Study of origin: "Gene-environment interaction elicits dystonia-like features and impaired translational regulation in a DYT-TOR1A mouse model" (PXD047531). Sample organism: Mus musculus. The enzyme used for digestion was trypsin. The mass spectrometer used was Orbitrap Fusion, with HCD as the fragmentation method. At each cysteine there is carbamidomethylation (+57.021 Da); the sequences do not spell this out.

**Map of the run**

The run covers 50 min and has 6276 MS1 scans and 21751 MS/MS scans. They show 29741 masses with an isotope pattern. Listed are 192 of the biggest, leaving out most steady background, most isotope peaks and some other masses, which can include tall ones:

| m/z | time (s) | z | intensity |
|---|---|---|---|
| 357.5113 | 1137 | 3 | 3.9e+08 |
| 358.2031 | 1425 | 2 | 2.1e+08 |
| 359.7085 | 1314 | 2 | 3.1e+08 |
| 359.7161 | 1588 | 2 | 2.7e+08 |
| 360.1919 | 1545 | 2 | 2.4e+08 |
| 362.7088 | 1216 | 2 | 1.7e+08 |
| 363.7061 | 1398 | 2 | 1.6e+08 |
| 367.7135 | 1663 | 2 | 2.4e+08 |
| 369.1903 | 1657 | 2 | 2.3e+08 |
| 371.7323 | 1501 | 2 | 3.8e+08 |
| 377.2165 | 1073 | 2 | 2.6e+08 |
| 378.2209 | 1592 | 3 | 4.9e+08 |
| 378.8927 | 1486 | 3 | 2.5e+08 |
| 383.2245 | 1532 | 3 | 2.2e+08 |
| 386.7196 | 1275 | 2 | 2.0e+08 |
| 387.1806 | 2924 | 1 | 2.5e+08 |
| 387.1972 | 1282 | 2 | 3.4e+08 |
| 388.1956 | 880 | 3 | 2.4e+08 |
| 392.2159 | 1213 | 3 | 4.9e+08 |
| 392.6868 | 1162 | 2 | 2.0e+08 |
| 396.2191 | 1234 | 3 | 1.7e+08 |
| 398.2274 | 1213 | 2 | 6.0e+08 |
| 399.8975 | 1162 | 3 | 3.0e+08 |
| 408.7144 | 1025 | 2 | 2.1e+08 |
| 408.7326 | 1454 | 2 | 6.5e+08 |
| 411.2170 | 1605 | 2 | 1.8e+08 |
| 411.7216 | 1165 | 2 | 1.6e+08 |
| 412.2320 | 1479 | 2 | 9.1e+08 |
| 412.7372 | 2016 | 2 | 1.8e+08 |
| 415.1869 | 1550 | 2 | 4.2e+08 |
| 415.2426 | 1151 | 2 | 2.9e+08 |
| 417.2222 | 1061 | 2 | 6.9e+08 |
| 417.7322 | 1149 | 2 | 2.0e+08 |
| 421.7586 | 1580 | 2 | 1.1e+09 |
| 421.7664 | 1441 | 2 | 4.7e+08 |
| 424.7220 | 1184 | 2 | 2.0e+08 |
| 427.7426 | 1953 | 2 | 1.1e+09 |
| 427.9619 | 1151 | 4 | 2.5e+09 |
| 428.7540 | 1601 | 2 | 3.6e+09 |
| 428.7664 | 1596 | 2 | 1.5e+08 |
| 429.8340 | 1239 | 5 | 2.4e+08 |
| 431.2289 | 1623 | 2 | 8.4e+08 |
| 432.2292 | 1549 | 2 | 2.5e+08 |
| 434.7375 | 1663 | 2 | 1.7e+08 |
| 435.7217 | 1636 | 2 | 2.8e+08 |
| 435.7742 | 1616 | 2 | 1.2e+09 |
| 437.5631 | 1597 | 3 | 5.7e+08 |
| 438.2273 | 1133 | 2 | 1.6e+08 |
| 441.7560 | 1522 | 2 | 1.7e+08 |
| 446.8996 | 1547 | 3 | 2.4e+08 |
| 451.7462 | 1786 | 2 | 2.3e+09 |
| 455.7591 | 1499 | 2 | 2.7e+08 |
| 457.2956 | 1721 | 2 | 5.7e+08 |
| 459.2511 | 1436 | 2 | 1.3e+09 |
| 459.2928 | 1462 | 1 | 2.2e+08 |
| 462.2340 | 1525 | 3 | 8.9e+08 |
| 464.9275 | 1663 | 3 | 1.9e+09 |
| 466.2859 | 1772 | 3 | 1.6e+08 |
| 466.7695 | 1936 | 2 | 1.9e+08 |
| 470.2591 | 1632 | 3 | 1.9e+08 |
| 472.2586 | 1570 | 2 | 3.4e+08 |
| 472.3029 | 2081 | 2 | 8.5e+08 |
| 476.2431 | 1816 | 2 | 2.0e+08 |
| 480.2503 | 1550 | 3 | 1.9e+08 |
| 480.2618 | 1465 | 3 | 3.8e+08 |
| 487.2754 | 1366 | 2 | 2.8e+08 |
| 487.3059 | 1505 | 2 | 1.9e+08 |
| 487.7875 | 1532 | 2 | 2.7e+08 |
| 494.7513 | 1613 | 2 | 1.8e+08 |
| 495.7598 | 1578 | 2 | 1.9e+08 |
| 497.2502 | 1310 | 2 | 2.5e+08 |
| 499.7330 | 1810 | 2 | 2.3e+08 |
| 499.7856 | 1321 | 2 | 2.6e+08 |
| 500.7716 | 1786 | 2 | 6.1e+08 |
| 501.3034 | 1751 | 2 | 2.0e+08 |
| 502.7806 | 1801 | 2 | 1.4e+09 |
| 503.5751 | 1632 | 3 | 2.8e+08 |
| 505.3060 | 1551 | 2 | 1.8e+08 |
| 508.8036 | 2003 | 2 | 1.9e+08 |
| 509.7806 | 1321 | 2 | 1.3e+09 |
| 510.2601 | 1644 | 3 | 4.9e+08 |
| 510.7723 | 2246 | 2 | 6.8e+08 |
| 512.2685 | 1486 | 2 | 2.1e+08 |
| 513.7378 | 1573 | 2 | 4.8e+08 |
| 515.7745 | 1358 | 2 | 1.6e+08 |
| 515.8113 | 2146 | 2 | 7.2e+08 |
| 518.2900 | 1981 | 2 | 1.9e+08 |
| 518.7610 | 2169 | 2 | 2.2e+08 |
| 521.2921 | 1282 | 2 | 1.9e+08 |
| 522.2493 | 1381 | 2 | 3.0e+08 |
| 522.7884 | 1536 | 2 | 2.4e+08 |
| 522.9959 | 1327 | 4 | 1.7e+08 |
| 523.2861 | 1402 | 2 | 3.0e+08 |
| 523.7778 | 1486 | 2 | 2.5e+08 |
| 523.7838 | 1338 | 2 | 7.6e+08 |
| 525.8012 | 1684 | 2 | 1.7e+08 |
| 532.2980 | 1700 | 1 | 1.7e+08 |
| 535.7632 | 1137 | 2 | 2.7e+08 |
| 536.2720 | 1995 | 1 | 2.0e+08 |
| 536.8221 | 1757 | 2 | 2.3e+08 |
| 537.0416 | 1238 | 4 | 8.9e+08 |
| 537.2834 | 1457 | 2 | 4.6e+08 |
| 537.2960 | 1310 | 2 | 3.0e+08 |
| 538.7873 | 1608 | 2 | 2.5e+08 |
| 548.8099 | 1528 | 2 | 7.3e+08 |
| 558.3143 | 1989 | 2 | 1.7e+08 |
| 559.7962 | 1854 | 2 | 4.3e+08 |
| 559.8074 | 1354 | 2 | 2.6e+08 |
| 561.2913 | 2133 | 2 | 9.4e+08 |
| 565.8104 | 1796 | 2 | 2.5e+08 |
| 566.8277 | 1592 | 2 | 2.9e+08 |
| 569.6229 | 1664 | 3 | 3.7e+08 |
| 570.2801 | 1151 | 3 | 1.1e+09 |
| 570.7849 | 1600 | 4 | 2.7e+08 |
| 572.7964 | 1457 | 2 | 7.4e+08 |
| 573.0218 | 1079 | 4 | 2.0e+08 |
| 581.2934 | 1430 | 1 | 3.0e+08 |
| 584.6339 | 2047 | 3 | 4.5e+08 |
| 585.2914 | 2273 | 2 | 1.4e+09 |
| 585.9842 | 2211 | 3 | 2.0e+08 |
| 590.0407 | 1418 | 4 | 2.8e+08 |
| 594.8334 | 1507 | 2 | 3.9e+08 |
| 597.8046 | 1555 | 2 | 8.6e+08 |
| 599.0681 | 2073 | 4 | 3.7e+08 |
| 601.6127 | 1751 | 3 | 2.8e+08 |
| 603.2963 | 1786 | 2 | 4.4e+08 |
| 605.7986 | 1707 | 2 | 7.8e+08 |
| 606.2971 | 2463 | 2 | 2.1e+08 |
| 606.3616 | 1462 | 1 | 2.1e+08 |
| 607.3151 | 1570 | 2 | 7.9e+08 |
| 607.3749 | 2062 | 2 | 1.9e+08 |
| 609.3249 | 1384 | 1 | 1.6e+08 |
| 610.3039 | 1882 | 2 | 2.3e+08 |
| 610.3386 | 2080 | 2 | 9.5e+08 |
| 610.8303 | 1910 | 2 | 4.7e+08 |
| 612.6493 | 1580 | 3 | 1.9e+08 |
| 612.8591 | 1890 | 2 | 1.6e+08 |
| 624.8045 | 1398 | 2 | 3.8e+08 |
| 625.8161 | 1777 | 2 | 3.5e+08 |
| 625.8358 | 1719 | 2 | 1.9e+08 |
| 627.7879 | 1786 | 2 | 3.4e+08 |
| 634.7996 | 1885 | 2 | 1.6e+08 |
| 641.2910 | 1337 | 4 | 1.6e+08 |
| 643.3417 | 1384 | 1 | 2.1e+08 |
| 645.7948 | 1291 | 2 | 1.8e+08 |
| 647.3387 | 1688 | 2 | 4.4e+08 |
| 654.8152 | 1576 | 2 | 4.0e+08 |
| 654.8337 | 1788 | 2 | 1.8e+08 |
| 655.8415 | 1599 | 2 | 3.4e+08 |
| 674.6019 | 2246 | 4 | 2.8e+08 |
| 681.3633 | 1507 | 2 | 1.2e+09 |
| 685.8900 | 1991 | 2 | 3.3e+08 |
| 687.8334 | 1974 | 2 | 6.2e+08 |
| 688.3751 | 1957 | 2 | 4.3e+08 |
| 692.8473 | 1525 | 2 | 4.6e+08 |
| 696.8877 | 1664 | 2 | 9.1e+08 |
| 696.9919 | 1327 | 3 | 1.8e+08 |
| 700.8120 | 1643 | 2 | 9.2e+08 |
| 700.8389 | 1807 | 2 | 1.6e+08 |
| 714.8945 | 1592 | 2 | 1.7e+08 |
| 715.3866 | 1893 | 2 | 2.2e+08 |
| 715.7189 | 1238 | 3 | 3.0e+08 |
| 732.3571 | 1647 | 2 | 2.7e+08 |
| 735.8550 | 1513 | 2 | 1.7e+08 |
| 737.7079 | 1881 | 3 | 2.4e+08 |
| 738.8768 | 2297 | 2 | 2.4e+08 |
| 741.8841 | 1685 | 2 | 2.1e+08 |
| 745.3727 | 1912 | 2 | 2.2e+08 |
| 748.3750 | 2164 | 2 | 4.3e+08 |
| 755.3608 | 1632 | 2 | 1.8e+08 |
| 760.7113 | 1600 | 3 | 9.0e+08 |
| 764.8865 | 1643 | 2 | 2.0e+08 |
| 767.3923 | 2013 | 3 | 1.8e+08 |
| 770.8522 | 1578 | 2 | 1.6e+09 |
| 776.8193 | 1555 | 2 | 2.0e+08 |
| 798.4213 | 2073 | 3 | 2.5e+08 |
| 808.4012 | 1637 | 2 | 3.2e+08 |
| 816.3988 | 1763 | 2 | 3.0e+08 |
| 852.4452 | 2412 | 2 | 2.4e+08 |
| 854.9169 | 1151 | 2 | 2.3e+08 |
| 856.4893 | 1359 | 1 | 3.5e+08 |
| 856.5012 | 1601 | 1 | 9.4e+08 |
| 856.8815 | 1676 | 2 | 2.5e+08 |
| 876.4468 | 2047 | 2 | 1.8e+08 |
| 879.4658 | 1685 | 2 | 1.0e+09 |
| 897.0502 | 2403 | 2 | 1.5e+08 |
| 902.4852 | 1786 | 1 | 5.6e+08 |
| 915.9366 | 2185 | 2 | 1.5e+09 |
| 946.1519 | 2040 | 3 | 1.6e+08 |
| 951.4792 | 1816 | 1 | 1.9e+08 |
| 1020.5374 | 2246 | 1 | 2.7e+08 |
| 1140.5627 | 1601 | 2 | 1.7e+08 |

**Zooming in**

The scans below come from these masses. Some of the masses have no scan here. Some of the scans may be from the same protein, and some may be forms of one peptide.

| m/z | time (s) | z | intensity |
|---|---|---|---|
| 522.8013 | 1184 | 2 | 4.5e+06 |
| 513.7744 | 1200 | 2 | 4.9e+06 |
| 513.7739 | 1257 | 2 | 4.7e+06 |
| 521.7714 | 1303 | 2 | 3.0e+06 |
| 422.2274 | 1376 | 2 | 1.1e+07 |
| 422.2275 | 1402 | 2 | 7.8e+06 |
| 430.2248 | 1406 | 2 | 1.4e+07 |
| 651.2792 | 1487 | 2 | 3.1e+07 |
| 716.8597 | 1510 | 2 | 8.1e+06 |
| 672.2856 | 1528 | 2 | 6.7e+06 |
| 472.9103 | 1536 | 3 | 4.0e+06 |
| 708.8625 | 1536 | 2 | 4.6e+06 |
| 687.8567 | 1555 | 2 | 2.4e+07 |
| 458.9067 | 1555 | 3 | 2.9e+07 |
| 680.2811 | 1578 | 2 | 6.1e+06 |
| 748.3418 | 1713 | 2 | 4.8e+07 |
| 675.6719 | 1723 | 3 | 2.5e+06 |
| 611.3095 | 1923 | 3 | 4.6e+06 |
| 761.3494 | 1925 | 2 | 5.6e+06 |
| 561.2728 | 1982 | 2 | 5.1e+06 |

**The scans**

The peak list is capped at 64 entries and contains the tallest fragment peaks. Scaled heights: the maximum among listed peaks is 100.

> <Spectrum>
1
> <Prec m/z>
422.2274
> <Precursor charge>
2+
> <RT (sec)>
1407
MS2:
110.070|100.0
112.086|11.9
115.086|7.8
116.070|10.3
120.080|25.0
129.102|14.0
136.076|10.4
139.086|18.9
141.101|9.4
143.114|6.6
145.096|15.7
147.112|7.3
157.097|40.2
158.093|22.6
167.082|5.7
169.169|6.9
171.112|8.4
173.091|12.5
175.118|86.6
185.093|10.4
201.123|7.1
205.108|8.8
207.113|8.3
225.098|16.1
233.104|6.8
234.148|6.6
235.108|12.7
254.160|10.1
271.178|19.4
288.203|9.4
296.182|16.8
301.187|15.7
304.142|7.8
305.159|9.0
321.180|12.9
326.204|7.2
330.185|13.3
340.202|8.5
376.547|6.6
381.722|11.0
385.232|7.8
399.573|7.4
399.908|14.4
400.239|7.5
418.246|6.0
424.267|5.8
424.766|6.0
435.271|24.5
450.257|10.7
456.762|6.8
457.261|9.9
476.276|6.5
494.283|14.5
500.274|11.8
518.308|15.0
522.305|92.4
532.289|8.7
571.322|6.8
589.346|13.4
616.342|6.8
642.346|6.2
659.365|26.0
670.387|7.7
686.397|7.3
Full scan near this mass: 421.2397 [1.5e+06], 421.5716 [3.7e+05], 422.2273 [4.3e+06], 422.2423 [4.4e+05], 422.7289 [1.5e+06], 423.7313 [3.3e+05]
Best hit: [+26.0157]-ASHSFLR, fairly confident
Source protein: Beta-soluble NSF attachment protein (Napb, P28663)
Peak annotations: immonium H 110.07, y4 522.31, y1 175.12, a2 157.10, y5 659.37, immonium F 120.08, y3 435.27, y1-NH3 158.09, y2-NH3 271.18, int(SH) 225.10, y5^2+ 330.19, y5-H2O^2+ 321.18, int(SF) 235.11, immonium R-NH3 112.09, b2 185.09, y2 288.20, int(SF-CO) 207.11, b3-H2O 304.14, y3-NH3 418.25, b2-H2O 167.08

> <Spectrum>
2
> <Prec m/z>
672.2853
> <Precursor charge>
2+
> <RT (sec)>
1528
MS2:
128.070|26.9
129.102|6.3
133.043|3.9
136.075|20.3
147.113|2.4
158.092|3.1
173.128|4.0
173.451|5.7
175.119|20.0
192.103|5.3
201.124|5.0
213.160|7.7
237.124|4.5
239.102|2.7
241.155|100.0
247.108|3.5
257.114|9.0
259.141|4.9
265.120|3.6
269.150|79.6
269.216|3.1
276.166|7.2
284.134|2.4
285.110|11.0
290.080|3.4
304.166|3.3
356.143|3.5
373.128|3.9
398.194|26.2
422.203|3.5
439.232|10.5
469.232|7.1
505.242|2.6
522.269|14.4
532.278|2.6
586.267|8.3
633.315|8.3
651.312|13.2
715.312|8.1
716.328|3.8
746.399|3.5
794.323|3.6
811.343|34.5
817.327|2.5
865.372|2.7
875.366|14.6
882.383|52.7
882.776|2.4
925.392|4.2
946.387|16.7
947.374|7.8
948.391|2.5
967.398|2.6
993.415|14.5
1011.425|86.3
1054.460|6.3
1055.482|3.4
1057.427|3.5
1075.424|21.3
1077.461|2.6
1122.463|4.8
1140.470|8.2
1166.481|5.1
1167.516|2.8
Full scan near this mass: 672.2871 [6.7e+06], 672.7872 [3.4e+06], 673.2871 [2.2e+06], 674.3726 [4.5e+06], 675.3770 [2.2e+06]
Best hit: [+26.0157]-IEEACEM[+15.9949]YTR, fairly confident
Source protein: Beta-soluble NSF attachment protein (Napb, P28663)
Peak annotations: a2 241.16, y8-CH4SO 1011.43, b2 269.15, y7-CH4SO 882.38, y6-CH4SO 811.34, b3 398.19, y8 1075.42, immonium Y 136.08, y1 175.12, y7 946.39, y4-CH4SO 522.27, y5-CH4SO 651.31, y3 439.23, y4 586.27, y9-CH4SO 1140.47, y5 715.31, y2 276.17, b4 469.23, y2-NH3 259.14, int(YT-CO) 237.12, immonium C(cam) 133.04, int(YT) 265.12, int(YT-H2O) 247.11, y3-NH3 422.20, int(CE) 290.08, y1-NH3 158.09

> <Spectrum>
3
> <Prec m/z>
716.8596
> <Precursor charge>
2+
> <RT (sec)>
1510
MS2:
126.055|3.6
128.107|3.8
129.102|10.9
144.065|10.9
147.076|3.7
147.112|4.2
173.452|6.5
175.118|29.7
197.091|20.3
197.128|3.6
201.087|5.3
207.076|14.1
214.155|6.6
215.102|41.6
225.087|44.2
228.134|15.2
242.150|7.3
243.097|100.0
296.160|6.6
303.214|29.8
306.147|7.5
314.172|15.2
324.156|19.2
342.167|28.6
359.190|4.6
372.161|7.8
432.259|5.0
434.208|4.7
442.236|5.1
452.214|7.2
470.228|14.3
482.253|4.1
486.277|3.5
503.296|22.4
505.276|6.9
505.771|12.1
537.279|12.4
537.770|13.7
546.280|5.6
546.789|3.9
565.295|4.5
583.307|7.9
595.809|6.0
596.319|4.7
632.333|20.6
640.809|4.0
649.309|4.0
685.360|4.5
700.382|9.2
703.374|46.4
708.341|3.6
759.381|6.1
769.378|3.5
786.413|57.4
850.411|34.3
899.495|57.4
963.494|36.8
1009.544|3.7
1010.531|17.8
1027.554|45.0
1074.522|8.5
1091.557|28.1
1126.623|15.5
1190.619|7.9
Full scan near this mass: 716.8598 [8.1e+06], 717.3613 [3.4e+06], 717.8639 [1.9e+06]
Best hit: [+42.0106]-EAVQLM[+15.9949]AEAEKR, tentative
Source protein: Beta-soluble NSF attachment protein (Napb, P28663), if the peptide is right
Peak annotations: b2 243.10, y7-CH4SO 786.41, y8-CH4SO 899.50, y6 703.37, y9-CH4SO 1027.55, b2-H2O 225.09, a2 215.10, y8 963.49, y7 850.41, y2 303.21, y1 175.12, b3 342.17, y9 1091.56, y4 503.30, y5 632.33, b3-H2O 324.16, y10-CH4SO 1126.62, int(VQ) 228.13, a3 314.17, b4 470.23, y9-NH3^2+ 537.77, y9-H2O^2+ 537.28, a1 144.07, y9-NH3 1074.52, b5 583.31, y10 1190.62, int(QL) 242.15, b4-H2O 452.21, int(QL-CO) 214.16, y10^2+ 595.81, y9^2+ 546.28, int(AE) 201.09, y3 432.26, y6-H2O 685.36, b5-H2O 565.30, y8^2+ 482.25, prec-NH3^2+ 708.34

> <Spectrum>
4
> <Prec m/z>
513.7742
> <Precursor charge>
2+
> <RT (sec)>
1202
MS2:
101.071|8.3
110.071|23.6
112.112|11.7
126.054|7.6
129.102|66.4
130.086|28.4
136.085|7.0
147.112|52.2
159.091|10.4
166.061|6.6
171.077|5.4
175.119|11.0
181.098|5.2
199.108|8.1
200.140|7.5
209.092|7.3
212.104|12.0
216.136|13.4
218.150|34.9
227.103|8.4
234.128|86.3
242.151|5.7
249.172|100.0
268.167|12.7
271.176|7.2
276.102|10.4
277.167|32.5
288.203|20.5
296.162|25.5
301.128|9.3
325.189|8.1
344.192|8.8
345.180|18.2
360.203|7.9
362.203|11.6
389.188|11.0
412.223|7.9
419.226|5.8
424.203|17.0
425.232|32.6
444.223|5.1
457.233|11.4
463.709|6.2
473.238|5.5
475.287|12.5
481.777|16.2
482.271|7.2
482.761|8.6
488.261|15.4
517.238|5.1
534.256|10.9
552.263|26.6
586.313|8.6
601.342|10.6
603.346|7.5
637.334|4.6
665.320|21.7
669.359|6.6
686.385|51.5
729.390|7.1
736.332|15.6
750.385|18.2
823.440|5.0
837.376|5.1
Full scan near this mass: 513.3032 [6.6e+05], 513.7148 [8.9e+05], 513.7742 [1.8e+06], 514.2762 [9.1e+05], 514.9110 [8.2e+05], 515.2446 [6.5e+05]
Best hit: [+26.0157]-LHM[+15.9949]QLQSK, fairly confident
Source protein: Beta-soluble NSF attachment protein (Napb, P28663)
Peak annotations: a2 249.17, y1-H2O 129.10, y1 147.11, y6-CH4SO 686.39, b2 277.17, y1-NH3 130.09, b4 552.26, immonium H 110.07, y3-NH3 345.18, y6 750.39, b3 424.20, prec-CH4SO^2+ 481.78, b4-CH4SO 488.26, y2-H2O 216.14, y4 475.29, a1 112.11, y3 362.20, int(M[+15.9949]QL) 389.19, b4-H2O 534.26, b5-CH4SO 601.34, y3-H2O 344.19, y5-NH3 586.31, immonium Q 101.07, y7-CH4SO^2+ 412.22, b3-CH4SO 360.20, y5 603.35, y7^2+ 444.22, y7-CH4SO 823.44

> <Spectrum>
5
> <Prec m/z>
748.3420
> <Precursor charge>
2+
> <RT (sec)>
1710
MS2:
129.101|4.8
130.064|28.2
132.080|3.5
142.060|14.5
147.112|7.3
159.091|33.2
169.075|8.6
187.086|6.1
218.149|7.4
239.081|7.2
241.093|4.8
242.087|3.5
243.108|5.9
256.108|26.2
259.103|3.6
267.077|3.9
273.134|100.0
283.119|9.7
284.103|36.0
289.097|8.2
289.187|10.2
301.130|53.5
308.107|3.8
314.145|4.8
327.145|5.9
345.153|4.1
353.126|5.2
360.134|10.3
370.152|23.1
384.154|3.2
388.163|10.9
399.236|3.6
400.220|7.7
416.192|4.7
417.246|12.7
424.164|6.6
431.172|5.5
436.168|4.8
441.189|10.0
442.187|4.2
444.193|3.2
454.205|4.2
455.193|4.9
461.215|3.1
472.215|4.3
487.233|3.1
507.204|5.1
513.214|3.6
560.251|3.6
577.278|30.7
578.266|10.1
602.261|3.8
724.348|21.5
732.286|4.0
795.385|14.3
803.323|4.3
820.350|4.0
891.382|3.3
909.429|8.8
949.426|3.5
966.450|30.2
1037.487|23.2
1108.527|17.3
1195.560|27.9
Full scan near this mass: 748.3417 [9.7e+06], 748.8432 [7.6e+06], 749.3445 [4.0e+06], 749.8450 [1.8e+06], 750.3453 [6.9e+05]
Best hit: NWSAAGNAFCQAAK, confident
Source protein: Beta-soluble NSF attachment protein (Napb, P28663)
Peak annotations: a2 273.13, b2 301.13, b2-NH3 284.10, immonium W 159.09, y5 577.28, y9 966.45, y12 1195.56, y10 1037.49, b3-H2O 370.15, y6 724.35, y11 1108.53, y7 795.39, y4 417.25, b3 388.16, int(CQA) 360.13, y3 289.19, b4-H2O 441.19, b2-H2O 283.12, y8 909.43, int(CQ) 289.10, y4-NH3 400.22, y2 218.15, y1 147.11, int(AGN) 243.11, int(CQAA) 431.17, int(AFCQ) 507.20, int(AAGN) 314.15, int(FCQ) 436.17, y1-H2O 129.10, int(WSAA) 416.19, int(FC) 308.11, y5-NH3 560.25, y4-H2O 399.24, b5-NH3 513.21, y9-NH3 949.43

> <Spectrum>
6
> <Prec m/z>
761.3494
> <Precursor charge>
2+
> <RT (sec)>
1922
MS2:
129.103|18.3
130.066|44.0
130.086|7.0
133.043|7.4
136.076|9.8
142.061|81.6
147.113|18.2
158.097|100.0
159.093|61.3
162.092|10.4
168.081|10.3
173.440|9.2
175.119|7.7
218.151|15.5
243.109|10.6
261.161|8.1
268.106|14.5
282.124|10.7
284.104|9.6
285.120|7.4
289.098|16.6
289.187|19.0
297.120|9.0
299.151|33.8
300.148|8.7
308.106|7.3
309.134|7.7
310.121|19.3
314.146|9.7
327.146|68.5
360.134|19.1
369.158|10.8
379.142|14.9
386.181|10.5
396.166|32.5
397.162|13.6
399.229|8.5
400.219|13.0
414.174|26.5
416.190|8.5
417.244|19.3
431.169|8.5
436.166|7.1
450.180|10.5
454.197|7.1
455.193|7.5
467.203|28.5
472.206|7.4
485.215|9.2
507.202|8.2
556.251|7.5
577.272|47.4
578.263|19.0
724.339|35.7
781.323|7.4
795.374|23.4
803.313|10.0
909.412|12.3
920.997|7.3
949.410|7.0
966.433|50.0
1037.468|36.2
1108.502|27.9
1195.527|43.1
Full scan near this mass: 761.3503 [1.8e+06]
Compared with scan 5, the neutral mass is about 26.01 Da heavier. Shared peaks include that scan's y3, y4, y5, y6, y7, y8, y9 and y10. Shifted by that mass: that scan's b2 to 327.15, b3 to 414.17.
Best hit: [+26.0157]-NWSAAGNAFCQAAK, leaning
Source protein: Beta-soluble NSF attachment protein (Napb, P28663), if the peptide is right
Peak annotations: b2 327.15, immonium W 159.09, y9 966.43, y5 577.27, y12 1195.53, y10 1037.47, y6 724.34, a2 299.15, b3-H2O 396.17, b4-H2O 467.20, y11 1108.50, b3 414.17, y7 795.37, y4 417.24, b2-NH3 310.12, int(CQA) 360.13, y3 289.19, y1-H2O 129.10, y1 147.11, y2 218.15, int(AFC) 379.14, y4-NH3 400.22, y8 909.41, int(AGN) 243.11, a3 386.18, int(AAGN) 314.15, b4 485.22, int(CQAA) 431.17, int(WSAA) 416.19, int(AFCQ) 507.20, b2-H2O 309.13, b5 556.25, immonium C(cam) 133.04, b8-NH3 781.32, int(FC) 308.11, y1-NH3 130.09, y9-NH3 949.41

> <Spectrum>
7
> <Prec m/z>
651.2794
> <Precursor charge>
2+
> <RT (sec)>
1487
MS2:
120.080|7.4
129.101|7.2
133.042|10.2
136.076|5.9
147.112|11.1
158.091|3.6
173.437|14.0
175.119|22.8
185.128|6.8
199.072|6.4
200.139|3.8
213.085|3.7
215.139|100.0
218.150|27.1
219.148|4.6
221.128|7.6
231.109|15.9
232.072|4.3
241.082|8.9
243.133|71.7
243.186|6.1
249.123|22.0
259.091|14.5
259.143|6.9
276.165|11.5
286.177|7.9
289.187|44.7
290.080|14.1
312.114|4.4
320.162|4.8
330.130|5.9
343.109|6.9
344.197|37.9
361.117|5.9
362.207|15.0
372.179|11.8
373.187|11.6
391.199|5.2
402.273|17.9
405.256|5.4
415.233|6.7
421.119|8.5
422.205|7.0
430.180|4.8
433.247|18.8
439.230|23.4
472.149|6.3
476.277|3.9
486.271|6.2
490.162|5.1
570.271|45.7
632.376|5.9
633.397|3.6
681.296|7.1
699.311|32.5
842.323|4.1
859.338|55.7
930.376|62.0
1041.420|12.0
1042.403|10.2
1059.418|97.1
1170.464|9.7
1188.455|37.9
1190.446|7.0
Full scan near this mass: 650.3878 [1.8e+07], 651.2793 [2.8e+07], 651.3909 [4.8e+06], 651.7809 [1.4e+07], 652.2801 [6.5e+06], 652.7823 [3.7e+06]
Compared with scan 2, the neutral mass is about 42.01 Da lighter. The peaks in common include scan 2's y1, y2 and y3.
Best hit: IEEACEMYTR, confident
Source protein: Beta-soluble NSF attachment protein (Napb, P28663)
Peak annotations: a2 215.14, y8 1059.42, b2 243.13, y7 930.38, y6 859.34, y4 570.27, y9 1188.46, y5 699.31, y3 439.23, y1 175.12, int(EE) 259.09, int(CE) 290.08, y8-H2O 1041.42, b3 372.18, y2 276.17, immonium C(cam) 133.04, y8-NH3 1042.40, y9-H2O 1170.46, int(EE-H2O) 241.08, int(CEM) 421.12, y5-H2O 681.30, y3-NH3 422.21, y2-NH3 259.14, int(EAC-H2O) 343.11, immonium Y 136.08, int(EEA) 330.13, int(EAC) 361.12, int(EEAC) 490.16, y6^2+ 430.18, y6-NH3 842.32, y1-NH3 158.09

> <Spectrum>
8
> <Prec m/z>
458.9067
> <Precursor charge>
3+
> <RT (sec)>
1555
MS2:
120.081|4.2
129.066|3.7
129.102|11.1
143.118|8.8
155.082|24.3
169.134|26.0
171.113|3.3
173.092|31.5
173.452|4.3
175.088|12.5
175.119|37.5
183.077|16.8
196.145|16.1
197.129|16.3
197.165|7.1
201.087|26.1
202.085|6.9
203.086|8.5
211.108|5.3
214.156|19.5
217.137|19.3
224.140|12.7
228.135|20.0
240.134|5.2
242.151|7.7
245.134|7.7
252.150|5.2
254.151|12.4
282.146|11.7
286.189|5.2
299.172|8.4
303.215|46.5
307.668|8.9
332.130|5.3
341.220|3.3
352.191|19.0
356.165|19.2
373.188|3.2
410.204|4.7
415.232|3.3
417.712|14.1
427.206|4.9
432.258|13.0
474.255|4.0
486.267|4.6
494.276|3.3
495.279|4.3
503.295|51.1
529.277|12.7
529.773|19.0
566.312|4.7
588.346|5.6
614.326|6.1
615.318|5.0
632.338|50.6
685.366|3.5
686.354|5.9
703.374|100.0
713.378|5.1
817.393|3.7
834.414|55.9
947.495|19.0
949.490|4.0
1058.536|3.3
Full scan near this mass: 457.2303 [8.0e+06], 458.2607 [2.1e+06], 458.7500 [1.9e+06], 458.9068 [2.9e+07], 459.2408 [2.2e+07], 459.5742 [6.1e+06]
Best hit: EAVQLMAEAEKR, confident
Source protein: Beta-soluble NSF attachment protein (Napb, P28663)
Peak annotations: y6 703.37, y7 834.41, y4 503.30, y5 632.34, y2 303.22, y1 175.12, a2 173.09, b2 201.09, int(VQ) 228.14, int(QL-CO) 214.16, int(LM-CO) 217.14, y9-NH3^2+ 529.77, y8 947.50, y6^2+ 352.19, b2-H2O 183.08, y7^2+ 417.71, y3 432.26, y9-H2O^2+ 529.28, int(MA-CO) 175.09, b3-H2O 282.15, y5-H2O^2+ 307.67, int(AV-CO) 143.12, int(MA) 203.09, int(AVQ) 299.17, int(QL) 242.15, int(LM) 245.13, y5-H2O 614.33, y6-NH3 686.35, int(MAE) 332.13, y2-NH3 286.19, y4^2+ 252.15, b4-H2O 410.20, y4-NH3 486.27, y8^2+ 474.26, y7-NH3 817.39, y6-H2O 685.37, int(AV) 171.11, y3-NH3 415.23, y9-NH3 1058.54, int(VQL) 341.22, int(QLM) 373.19

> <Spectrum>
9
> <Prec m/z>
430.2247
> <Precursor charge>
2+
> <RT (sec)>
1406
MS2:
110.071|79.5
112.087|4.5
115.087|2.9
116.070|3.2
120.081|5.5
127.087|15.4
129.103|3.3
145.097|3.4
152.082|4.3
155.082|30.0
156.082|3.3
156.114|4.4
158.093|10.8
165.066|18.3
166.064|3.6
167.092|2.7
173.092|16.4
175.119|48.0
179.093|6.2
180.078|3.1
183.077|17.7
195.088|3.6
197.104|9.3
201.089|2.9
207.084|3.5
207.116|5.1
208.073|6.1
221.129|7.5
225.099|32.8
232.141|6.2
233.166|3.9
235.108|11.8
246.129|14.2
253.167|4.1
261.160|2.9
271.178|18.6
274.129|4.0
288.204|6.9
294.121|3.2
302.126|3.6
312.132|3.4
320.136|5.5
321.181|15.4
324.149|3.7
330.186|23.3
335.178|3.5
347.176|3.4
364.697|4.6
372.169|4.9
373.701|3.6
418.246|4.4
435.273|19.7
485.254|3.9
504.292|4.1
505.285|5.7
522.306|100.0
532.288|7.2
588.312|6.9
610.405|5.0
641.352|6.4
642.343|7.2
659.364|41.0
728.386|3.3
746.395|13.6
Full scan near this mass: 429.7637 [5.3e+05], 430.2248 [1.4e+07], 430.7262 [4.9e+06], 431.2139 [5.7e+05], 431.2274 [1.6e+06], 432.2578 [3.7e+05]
Compared with scan 1, this peptide measures about 15.99 Da heavier. The peaks in common include scan 1's y1, y2, y3, y4, y5 and y5^2+. Shifted by that mass: scan 1's b2 to 201.09.
Best hit: [+42.0106]-ASHSFLR, fairly confident
Source protein: Beta-soluble NSF attachment protein (Napb, P28663)
Peak annotations: y4 522.31, immonium H 110.07, y1 175.12, y5 659.36, int(SH) 225.10, y5^2+ 330.19, y3 435.27, y2-NH3 271.18, b2-H2O 183.08, a2 173.09, y5-H2O^2+ 321.18, y6 746.40, int(SF) 235.11, y1-NH3 158.09, int(SH-CO) 197.10, y5-NH3 642.34, y2 288.20, y5-H2O 641.35, b3-H2O 320.14, immonium F 120.08, int(SF-CO) 207.12, int(HSF) 372.17, y6-H2O^2+ 364.70, immonium R-NH3 112.09, y3-NH3 418.25, y4-H2O 504.29, int(HSFL) 485.25, int(FL-CO) 233.17, y6^2+ 373.70, int(SHS) 312.13, y6-H2O 728.39, int(SHS-H2O) 294.12, b2 201.09, int(FL) 261.16

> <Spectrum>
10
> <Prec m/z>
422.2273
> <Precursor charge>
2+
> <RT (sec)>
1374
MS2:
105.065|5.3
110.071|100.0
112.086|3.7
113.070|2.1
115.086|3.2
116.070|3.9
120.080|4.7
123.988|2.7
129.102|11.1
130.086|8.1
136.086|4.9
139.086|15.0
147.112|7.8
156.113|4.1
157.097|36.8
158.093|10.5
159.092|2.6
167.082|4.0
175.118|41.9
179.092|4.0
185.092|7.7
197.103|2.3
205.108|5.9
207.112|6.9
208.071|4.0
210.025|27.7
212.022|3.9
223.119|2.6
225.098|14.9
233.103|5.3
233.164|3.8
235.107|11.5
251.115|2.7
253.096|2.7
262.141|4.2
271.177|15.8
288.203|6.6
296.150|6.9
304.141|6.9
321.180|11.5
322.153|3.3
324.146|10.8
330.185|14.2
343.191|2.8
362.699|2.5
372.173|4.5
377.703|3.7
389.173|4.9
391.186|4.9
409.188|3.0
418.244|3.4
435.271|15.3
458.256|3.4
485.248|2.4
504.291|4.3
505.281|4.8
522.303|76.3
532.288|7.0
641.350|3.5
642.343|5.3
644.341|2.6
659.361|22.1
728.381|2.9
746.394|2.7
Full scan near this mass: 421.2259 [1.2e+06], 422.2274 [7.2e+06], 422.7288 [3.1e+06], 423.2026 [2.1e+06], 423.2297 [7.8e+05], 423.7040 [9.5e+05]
Same precursor as scan 1. Recurring here: that scan's b2, y1, y2, y3, y4, y5 and y5^2+.
Best hit: [+26.0157]-ASHSFLR, fairly confident
Source protein: Beta-soluble NSF attachment protein (Napb, P28663)
Peak annotations: immonium H 110.07, y4 522.30, y1 175.12, a2 157.10, y5 659.36, y2-NH3 271.18, y3 435.27, int(SH) 225.10, y5^2+ 330.19, int(SF) 235.11, y5-H2O^2+ 321.18, y1-NH3 158.09, b2 185.09, int(SF-CO) 207.11, b3-H2O 304.14, y2 288.20, y4-NH3 505.28, immonium F 120.08, y4-H2O 504.29, b2-H2O 167.08, immonium R-NH3 112.09, y5-H2O 641.35, y3-NH3 418.24, b3 322.15, y6-H2O 728.38, y6 746.39, int(HSFL) 485.25, int(SH-CO) 197.10

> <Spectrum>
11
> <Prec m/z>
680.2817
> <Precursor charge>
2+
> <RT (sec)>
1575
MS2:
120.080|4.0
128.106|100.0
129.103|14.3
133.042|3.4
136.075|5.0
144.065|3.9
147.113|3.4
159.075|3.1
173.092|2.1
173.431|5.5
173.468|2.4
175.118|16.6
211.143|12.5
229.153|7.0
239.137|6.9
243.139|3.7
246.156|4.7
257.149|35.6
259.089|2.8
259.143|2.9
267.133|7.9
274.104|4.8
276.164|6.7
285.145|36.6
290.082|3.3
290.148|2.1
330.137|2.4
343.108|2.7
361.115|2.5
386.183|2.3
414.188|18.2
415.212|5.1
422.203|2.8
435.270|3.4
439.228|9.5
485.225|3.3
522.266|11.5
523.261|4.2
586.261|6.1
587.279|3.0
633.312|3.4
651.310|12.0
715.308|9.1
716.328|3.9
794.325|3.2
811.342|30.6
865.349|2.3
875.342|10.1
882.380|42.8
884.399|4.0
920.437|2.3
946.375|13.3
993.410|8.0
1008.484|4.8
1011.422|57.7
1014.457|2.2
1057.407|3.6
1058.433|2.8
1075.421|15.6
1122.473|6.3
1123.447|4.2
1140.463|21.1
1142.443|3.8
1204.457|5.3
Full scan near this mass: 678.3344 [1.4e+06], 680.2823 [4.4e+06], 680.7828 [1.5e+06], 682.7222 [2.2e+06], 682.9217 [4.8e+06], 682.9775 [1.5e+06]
Relative to scan 2, the neutral mass is about 15.99 Da heavier. The peaks in common include scan 2's y1, y2, y3, y4, y5, y7 and y8. Moved by the same mass: scan 2's b2 to 285.15, b3 to 414.19, b4 to 485.23.
Best hit: [+42.0106]-IEEACEM[+15.9949]YTR, fairly confident
Source protein: Beta-soluble NSF attachment protein (Napb, P28663)
Peak annotations: a1 128.11, y8-CH4SO 1011.42, y7-CH4SO 882.38, b2 285.15, a2 257.15, y6-CH4SO 811.34, y9-CH4SO 1140.46, b3 414.19, y1 175.12, y8 1075.42, y7 946.38, y5-CH4SO 651.31, y4-CH4SO 522.27, y6 875.34, y3 439.23, y5 715.31, b2-H2O 267.13, y2 276.16, y4 586.26, y9 1204.46, immonium Y 136.08, y8-H2O 1057.41, immonium C(cam) 133.04, int(CE) 290.08, b4 485.23, y2-NH3 259.14, y3-NH3 422.20, int(EAC-H2O) 343.11, int(EAC) 361.12

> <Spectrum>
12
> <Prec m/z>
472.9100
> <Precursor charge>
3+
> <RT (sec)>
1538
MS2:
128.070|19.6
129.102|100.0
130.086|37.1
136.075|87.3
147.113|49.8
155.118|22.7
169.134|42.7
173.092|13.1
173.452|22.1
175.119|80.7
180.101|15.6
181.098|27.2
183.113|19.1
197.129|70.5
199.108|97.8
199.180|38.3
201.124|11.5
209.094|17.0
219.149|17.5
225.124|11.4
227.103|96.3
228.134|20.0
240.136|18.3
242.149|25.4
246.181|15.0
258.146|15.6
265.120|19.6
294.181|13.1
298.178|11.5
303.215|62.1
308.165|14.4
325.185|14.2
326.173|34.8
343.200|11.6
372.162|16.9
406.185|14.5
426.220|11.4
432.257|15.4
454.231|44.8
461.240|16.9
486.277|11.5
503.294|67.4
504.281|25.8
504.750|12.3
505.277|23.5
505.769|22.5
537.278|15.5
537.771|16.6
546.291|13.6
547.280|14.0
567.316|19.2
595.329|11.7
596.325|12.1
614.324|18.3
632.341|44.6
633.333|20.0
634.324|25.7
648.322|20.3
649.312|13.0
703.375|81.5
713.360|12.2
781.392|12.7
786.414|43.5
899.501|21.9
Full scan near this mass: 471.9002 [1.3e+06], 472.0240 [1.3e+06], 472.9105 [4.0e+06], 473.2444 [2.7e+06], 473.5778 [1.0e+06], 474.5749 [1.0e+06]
Against scan 8, the neutral mass is about 42.01 Da heavier. Shared peaks include that scan's y1, y2, y3, y4, y5 and y6.
Best hit: [+26.0157]-EAVQLM[+15.9949]AEAEKR, fairly confident
Source protein: Beta-soluble NSF attachment protein (Napb, P28663)
Peak annotations: a2 199.11, b2 227.10, y6 703.38, y1 175.12, y4 503.29, y2 303.22, b4 454.23, y5 632.34, y7-CH4SO 786.41, b3 326.17, int(QL) 242.15, y8-CH4SO 899.50, int(VQ) 228.13, a1 128.07, b5 567.32, int(EK-H2O) 240.14, y5-H2O 614.32, b2-H2O 209.09, y9-NH3^2+ 537.77, int(EK) 258.15, y9-H2O^2+ 537.28, y3 432.26, b3-H2O 308.17, a3 298.18

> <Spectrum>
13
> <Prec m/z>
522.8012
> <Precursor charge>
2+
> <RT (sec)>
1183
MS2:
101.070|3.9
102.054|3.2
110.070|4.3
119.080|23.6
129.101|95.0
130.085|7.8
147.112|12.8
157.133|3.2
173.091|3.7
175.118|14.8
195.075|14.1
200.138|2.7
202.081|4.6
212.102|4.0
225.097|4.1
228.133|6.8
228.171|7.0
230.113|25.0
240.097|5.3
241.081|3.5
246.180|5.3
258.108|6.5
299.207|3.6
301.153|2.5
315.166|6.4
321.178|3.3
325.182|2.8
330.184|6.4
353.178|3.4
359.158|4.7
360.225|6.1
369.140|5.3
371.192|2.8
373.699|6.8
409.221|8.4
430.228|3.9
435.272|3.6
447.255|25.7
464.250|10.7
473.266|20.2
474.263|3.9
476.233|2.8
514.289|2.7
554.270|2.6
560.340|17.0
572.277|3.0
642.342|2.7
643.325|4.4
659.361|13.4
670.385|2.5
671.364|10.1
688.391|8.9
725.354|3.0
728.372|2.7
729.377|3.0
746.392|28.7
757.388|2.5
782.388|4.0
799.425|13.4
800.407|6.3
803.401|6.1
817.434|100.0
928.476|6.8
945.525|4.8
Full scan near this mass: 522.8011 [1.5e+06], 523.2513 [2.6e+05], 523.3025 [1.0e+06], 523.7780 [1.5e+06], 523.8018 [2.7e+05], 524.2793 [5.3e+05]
Relative to scan 9, the neutral mass is about 185.15 Da heavier. Shared peaks include scan 9's y1, y3, y5, y5^2+, y6 and y6^2+.
Best hit: VKASHSFLR, confident
Source protein: Beta-soluble NSF attachment protein (Napb, P28663)
Peak annotations: y7 817.43, y6 746.39, y8^2+ 473.27, y1 175.12, y5 659.36, y7-H2O 799.43, y7^2+ 409.22, b2 228.17, y6^2+ 373.70, y5^2+ 330.18, y7-NH3 800.41, y8 945.53, immonium H 110.07, int(SH) 225.10, b3 299.21, y3 435.27, y5-H2O^2+ 321.18, y6-NH3 729.38, y6-H2O 728.37, y5-NH3 642.34, int(KA) 200.14, prec-NH3^2+ 514.29, b7 757.39
Another precursor seems to contribute: TQEQISNVK, charge 2, m/z 523.78; its peaks: y1 147.11, b2 230.11, y2 246.18, b3 359.16, y3 360.23, y4 447.26, y5 560.34

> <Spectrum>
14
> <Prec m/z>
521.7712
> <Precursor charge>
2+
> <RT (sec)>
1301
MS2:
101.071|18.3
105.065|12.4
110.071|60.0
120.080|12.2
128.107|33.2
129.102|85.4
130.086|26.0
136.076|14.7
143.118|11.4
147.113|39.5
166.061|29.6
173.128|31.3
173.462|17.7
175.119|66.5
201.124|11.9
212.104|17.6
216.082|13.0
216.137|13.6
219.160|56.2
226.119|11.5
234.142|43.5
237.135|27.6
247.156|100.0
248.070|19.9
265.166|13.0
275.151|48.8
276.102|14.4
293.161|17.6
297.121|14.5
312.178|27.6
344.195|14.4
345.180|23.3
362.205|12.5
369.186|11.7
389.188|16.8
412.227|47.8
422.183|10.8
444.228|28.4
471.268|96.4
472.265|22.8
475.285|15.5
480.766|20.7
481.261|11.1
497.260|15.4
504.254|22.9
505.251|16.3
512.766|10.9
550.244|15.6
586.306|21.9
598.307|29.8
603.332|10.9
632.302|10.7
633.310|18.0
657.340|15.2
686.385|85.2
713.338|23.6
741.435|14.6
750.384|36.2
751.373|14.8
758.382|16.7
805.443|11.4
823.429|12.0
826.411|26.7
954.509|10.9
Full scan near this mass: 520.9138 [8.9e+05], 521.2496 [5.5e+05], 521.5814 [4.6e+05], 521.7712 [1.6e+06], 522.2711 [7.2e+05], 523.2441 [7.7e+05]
Against scan 4, this peptide measures about 15.99 Da heavier. Shared peaks include that scan's y1, y3, y4, y6 and y7^2+. Moved by the same mass: that scan's b2 to 293.16.
Best hit: [+42.0106]-LHM[+15.9949]QLQSK, fairly confident
Source protein: Beta-soluble NSF attachment protein (Napb, P28663)
Peak annotations: y1-H2O 129.10, y6-CH4SO 686.39, immonium H 110.07, b2-H2O 275.15, y7-CH4SO^2+ 412.23, y2 234.14, y1 147.11, y6 750.38, a1 128.11, y7^2+ 444.23, y1-NH3 130.09, y3-NH3 345.18, b4-CH4SO 504.25, immonium Q 101.07, b2 293.16, int(M[+15.9949]QL) 389.19, b4-H2O 550.24, y4 475.29, y3-H2O 344.20, y2-H2O 216.14, a2 265.17, y3 362.21, prec-H2O^2+ 512.77, b3-H2O 422.18

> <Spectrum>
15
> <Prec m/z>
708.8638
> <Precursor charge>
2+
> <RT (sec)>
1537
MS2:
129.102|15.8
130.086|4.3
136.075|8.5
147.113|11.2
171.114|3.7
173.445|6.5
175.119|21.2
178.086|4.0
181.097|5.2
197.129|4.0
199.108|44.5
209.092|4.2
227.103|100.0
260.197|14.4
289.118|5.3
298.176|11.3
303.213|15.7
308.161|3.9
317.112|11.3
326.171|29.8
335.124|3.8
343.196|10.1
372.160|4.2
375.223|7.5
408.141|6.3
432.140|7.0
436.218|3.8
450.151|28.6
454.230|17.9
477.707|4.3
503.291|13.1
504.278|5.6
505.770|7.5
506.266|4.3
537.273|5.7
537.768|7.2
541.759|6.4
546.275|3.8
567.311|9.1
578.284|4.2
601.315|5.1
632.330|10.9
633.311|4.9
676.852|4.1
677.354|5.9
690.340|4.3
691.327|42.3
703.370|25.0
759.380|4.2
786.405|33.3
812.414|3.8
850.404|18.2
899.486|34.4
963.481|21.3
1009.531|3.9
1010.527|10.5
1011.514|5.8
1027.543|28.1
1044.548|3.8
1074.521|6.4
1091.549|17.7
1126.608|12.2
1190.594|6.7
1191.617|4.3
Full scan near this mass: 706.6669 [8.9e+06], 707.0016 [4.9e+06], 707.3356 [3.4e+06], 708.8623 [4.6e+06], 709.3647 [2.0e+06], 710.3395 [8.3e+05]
The same neutral mass as scan 12, at another charge and at about the same time. Shared peaks include that scan's b3, b4, b5, y1, y2, y4, y5 and y6.
Best hit: [+26.0157]-EAVQLM[+15.9949]AEAEKR, fairly confident
Source protein: Beta-soluble NSF attachment protein (Napb, P28663)
Peak annotations: b2 227.10, a2 199.11, y8-CH4SO 899.49, y7-CH4SO 786.41, b3 326.17, y9-CH4SO 1027.54, y6 703.37, y8 963.48, y1 175.12, y7 850.40, b4 454.23, y9 1091.55, y2 303.21, y4 503.29, a3 298.18, y5 632.33, b5 567.31, y9-NH3^2+ 537.77, y9-NH3 1074.52, y9-H2O^2+ 537.27, b2-H2O 209.09, b3-H2O 308.16, y9^2+ 546.28, b4-H2O 436.22, int(AV) 171.11

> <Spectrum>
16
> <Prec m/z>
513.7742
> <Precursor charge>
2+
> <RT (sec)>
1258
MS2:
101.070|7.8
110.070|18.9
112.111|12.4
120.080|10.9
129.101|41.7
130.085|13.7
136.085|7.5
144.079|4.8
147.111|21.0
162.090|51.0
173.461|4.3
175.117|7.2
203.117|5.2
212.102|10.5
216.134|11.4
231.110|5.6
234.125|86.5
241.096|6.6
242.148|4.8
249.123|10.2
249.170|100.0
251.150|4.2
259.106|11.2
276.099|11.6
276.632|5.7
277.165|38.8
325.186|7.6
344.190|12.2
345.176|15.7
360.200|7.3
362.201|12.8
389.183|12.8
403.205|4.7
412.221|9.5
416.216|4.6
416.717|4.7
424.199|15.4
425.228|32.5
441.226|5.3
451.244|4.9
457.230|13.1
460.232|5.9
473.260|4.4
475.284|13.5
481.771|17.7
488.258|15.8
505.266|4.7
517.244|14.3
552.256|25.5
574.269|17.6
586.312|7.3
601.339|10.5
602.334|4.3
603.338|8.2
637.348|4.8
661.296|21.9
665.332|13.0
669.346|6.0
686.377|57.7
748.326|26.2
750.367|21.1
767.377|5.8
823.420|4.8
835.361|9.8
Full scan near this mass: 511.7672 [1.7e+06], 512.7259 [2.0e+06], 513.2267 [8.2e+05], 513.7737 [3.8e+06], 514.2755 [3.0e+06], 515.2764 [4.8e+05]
Same precursor as scan 4. Recurring here: that scan's b2, b3, b4, y1, y3, y4, y5 and y6.
Best hit: [+26.0157]-LHM[+15.9949]QLQSK, fairly confident
Source protein: Beta-soluble NSF attachment protein (Napb, P28663)
Peak annotations: a2 249.17, y6-CH4SO 686.38, y1-H2O 129.10, b2 277.17, b4 552.26, y6 750.37, y1 147.11, immonium H 110.07, prec-CH4SO^2+ 481.77, b4-CH4SO 488.26, y3-NH3 345.18, b3 424.20, y1-NH3 130.09, y4 475.28, b5 665.33, y3 362.20, int(M[+15.9949]QL) 389.18, a1 112.11, y3-H2O 344.19, y2-H2O 216.13, b5-CH4SO 601.34, y5 603.34, immonium Q 101.07, b3-CH4SO 360.20, y5-NH3 586.31, b4^2+ 276.63, a5 637.35

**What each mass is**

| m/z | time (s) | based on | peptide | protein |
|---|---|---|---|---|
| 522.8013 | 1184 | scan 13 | VKASHSFLR | Napb |
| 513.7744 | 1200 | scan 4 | [+26.0157]-LHM[+15.9949]QLQSK | Napb |
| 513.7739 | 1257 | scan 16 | [+26.0157]-LHM[+15.9949]QLQSK | Napb |
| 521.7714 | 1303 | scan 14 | [+42.0106]-LHM[+15.9949]QLQSK | Napb |
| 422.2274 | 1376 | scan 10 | [+26.0157]-ASHSFLR | Napb |
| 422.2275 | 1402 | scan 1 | [+26.0157]-ASHSFLR | Napb |
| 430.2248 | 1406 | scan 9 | [+42.0106]-ASHSFLR | Napb |
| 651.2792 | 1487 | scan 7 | IEEACEMYTR | Napb |
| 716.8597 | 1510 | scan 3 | [+42.0106]-EAVQLM[+15.9949]AEAEKR (only a guess) | Napb, if the peptide is right |
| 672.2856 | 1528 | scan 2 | [+26.0157]-IEEACEM[+15.9949]YTR | Napb |
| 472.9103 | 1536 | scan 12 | [+26.0157]-EAVQLM[+15.9949]AEAEKR | Napb |
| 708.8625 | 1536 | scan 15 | [+26.0157]-EAVQLM[+15.9949]AEAEKR | Napb |
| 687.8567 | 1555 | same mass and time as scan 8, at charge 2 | EAVQLMAEAEKR | Napb |
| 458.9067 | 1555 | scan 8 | EAVQLMAEAEKR | Napb |
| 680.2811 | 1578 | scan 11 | [+42.0106]-IEEACEM[+15.9949]YTR | Napb |
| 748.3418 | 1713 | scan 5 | NWSAAGNAFCQAAK | Napb |
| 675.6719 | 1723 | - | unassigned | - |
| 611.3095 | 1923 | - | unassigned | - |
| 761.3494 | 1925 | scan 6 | [+26.0157]-NWSAAGNAFCQAAK (uncertain) | Napb, if the peptide is right |
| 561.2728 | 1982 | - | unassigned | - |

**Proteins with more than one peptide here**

- Scans 1, 2, 4, 5, 7, 8, 9, 10, 11, 12, 13, 14, 15 and 16: 6 peptides of Beta-soluble NSF attachment protein (Napb, P28663). These scans cover residues 9-29, 38-47 and 57-78 of its 298 residues. Scans 3 and 6 may belong here too.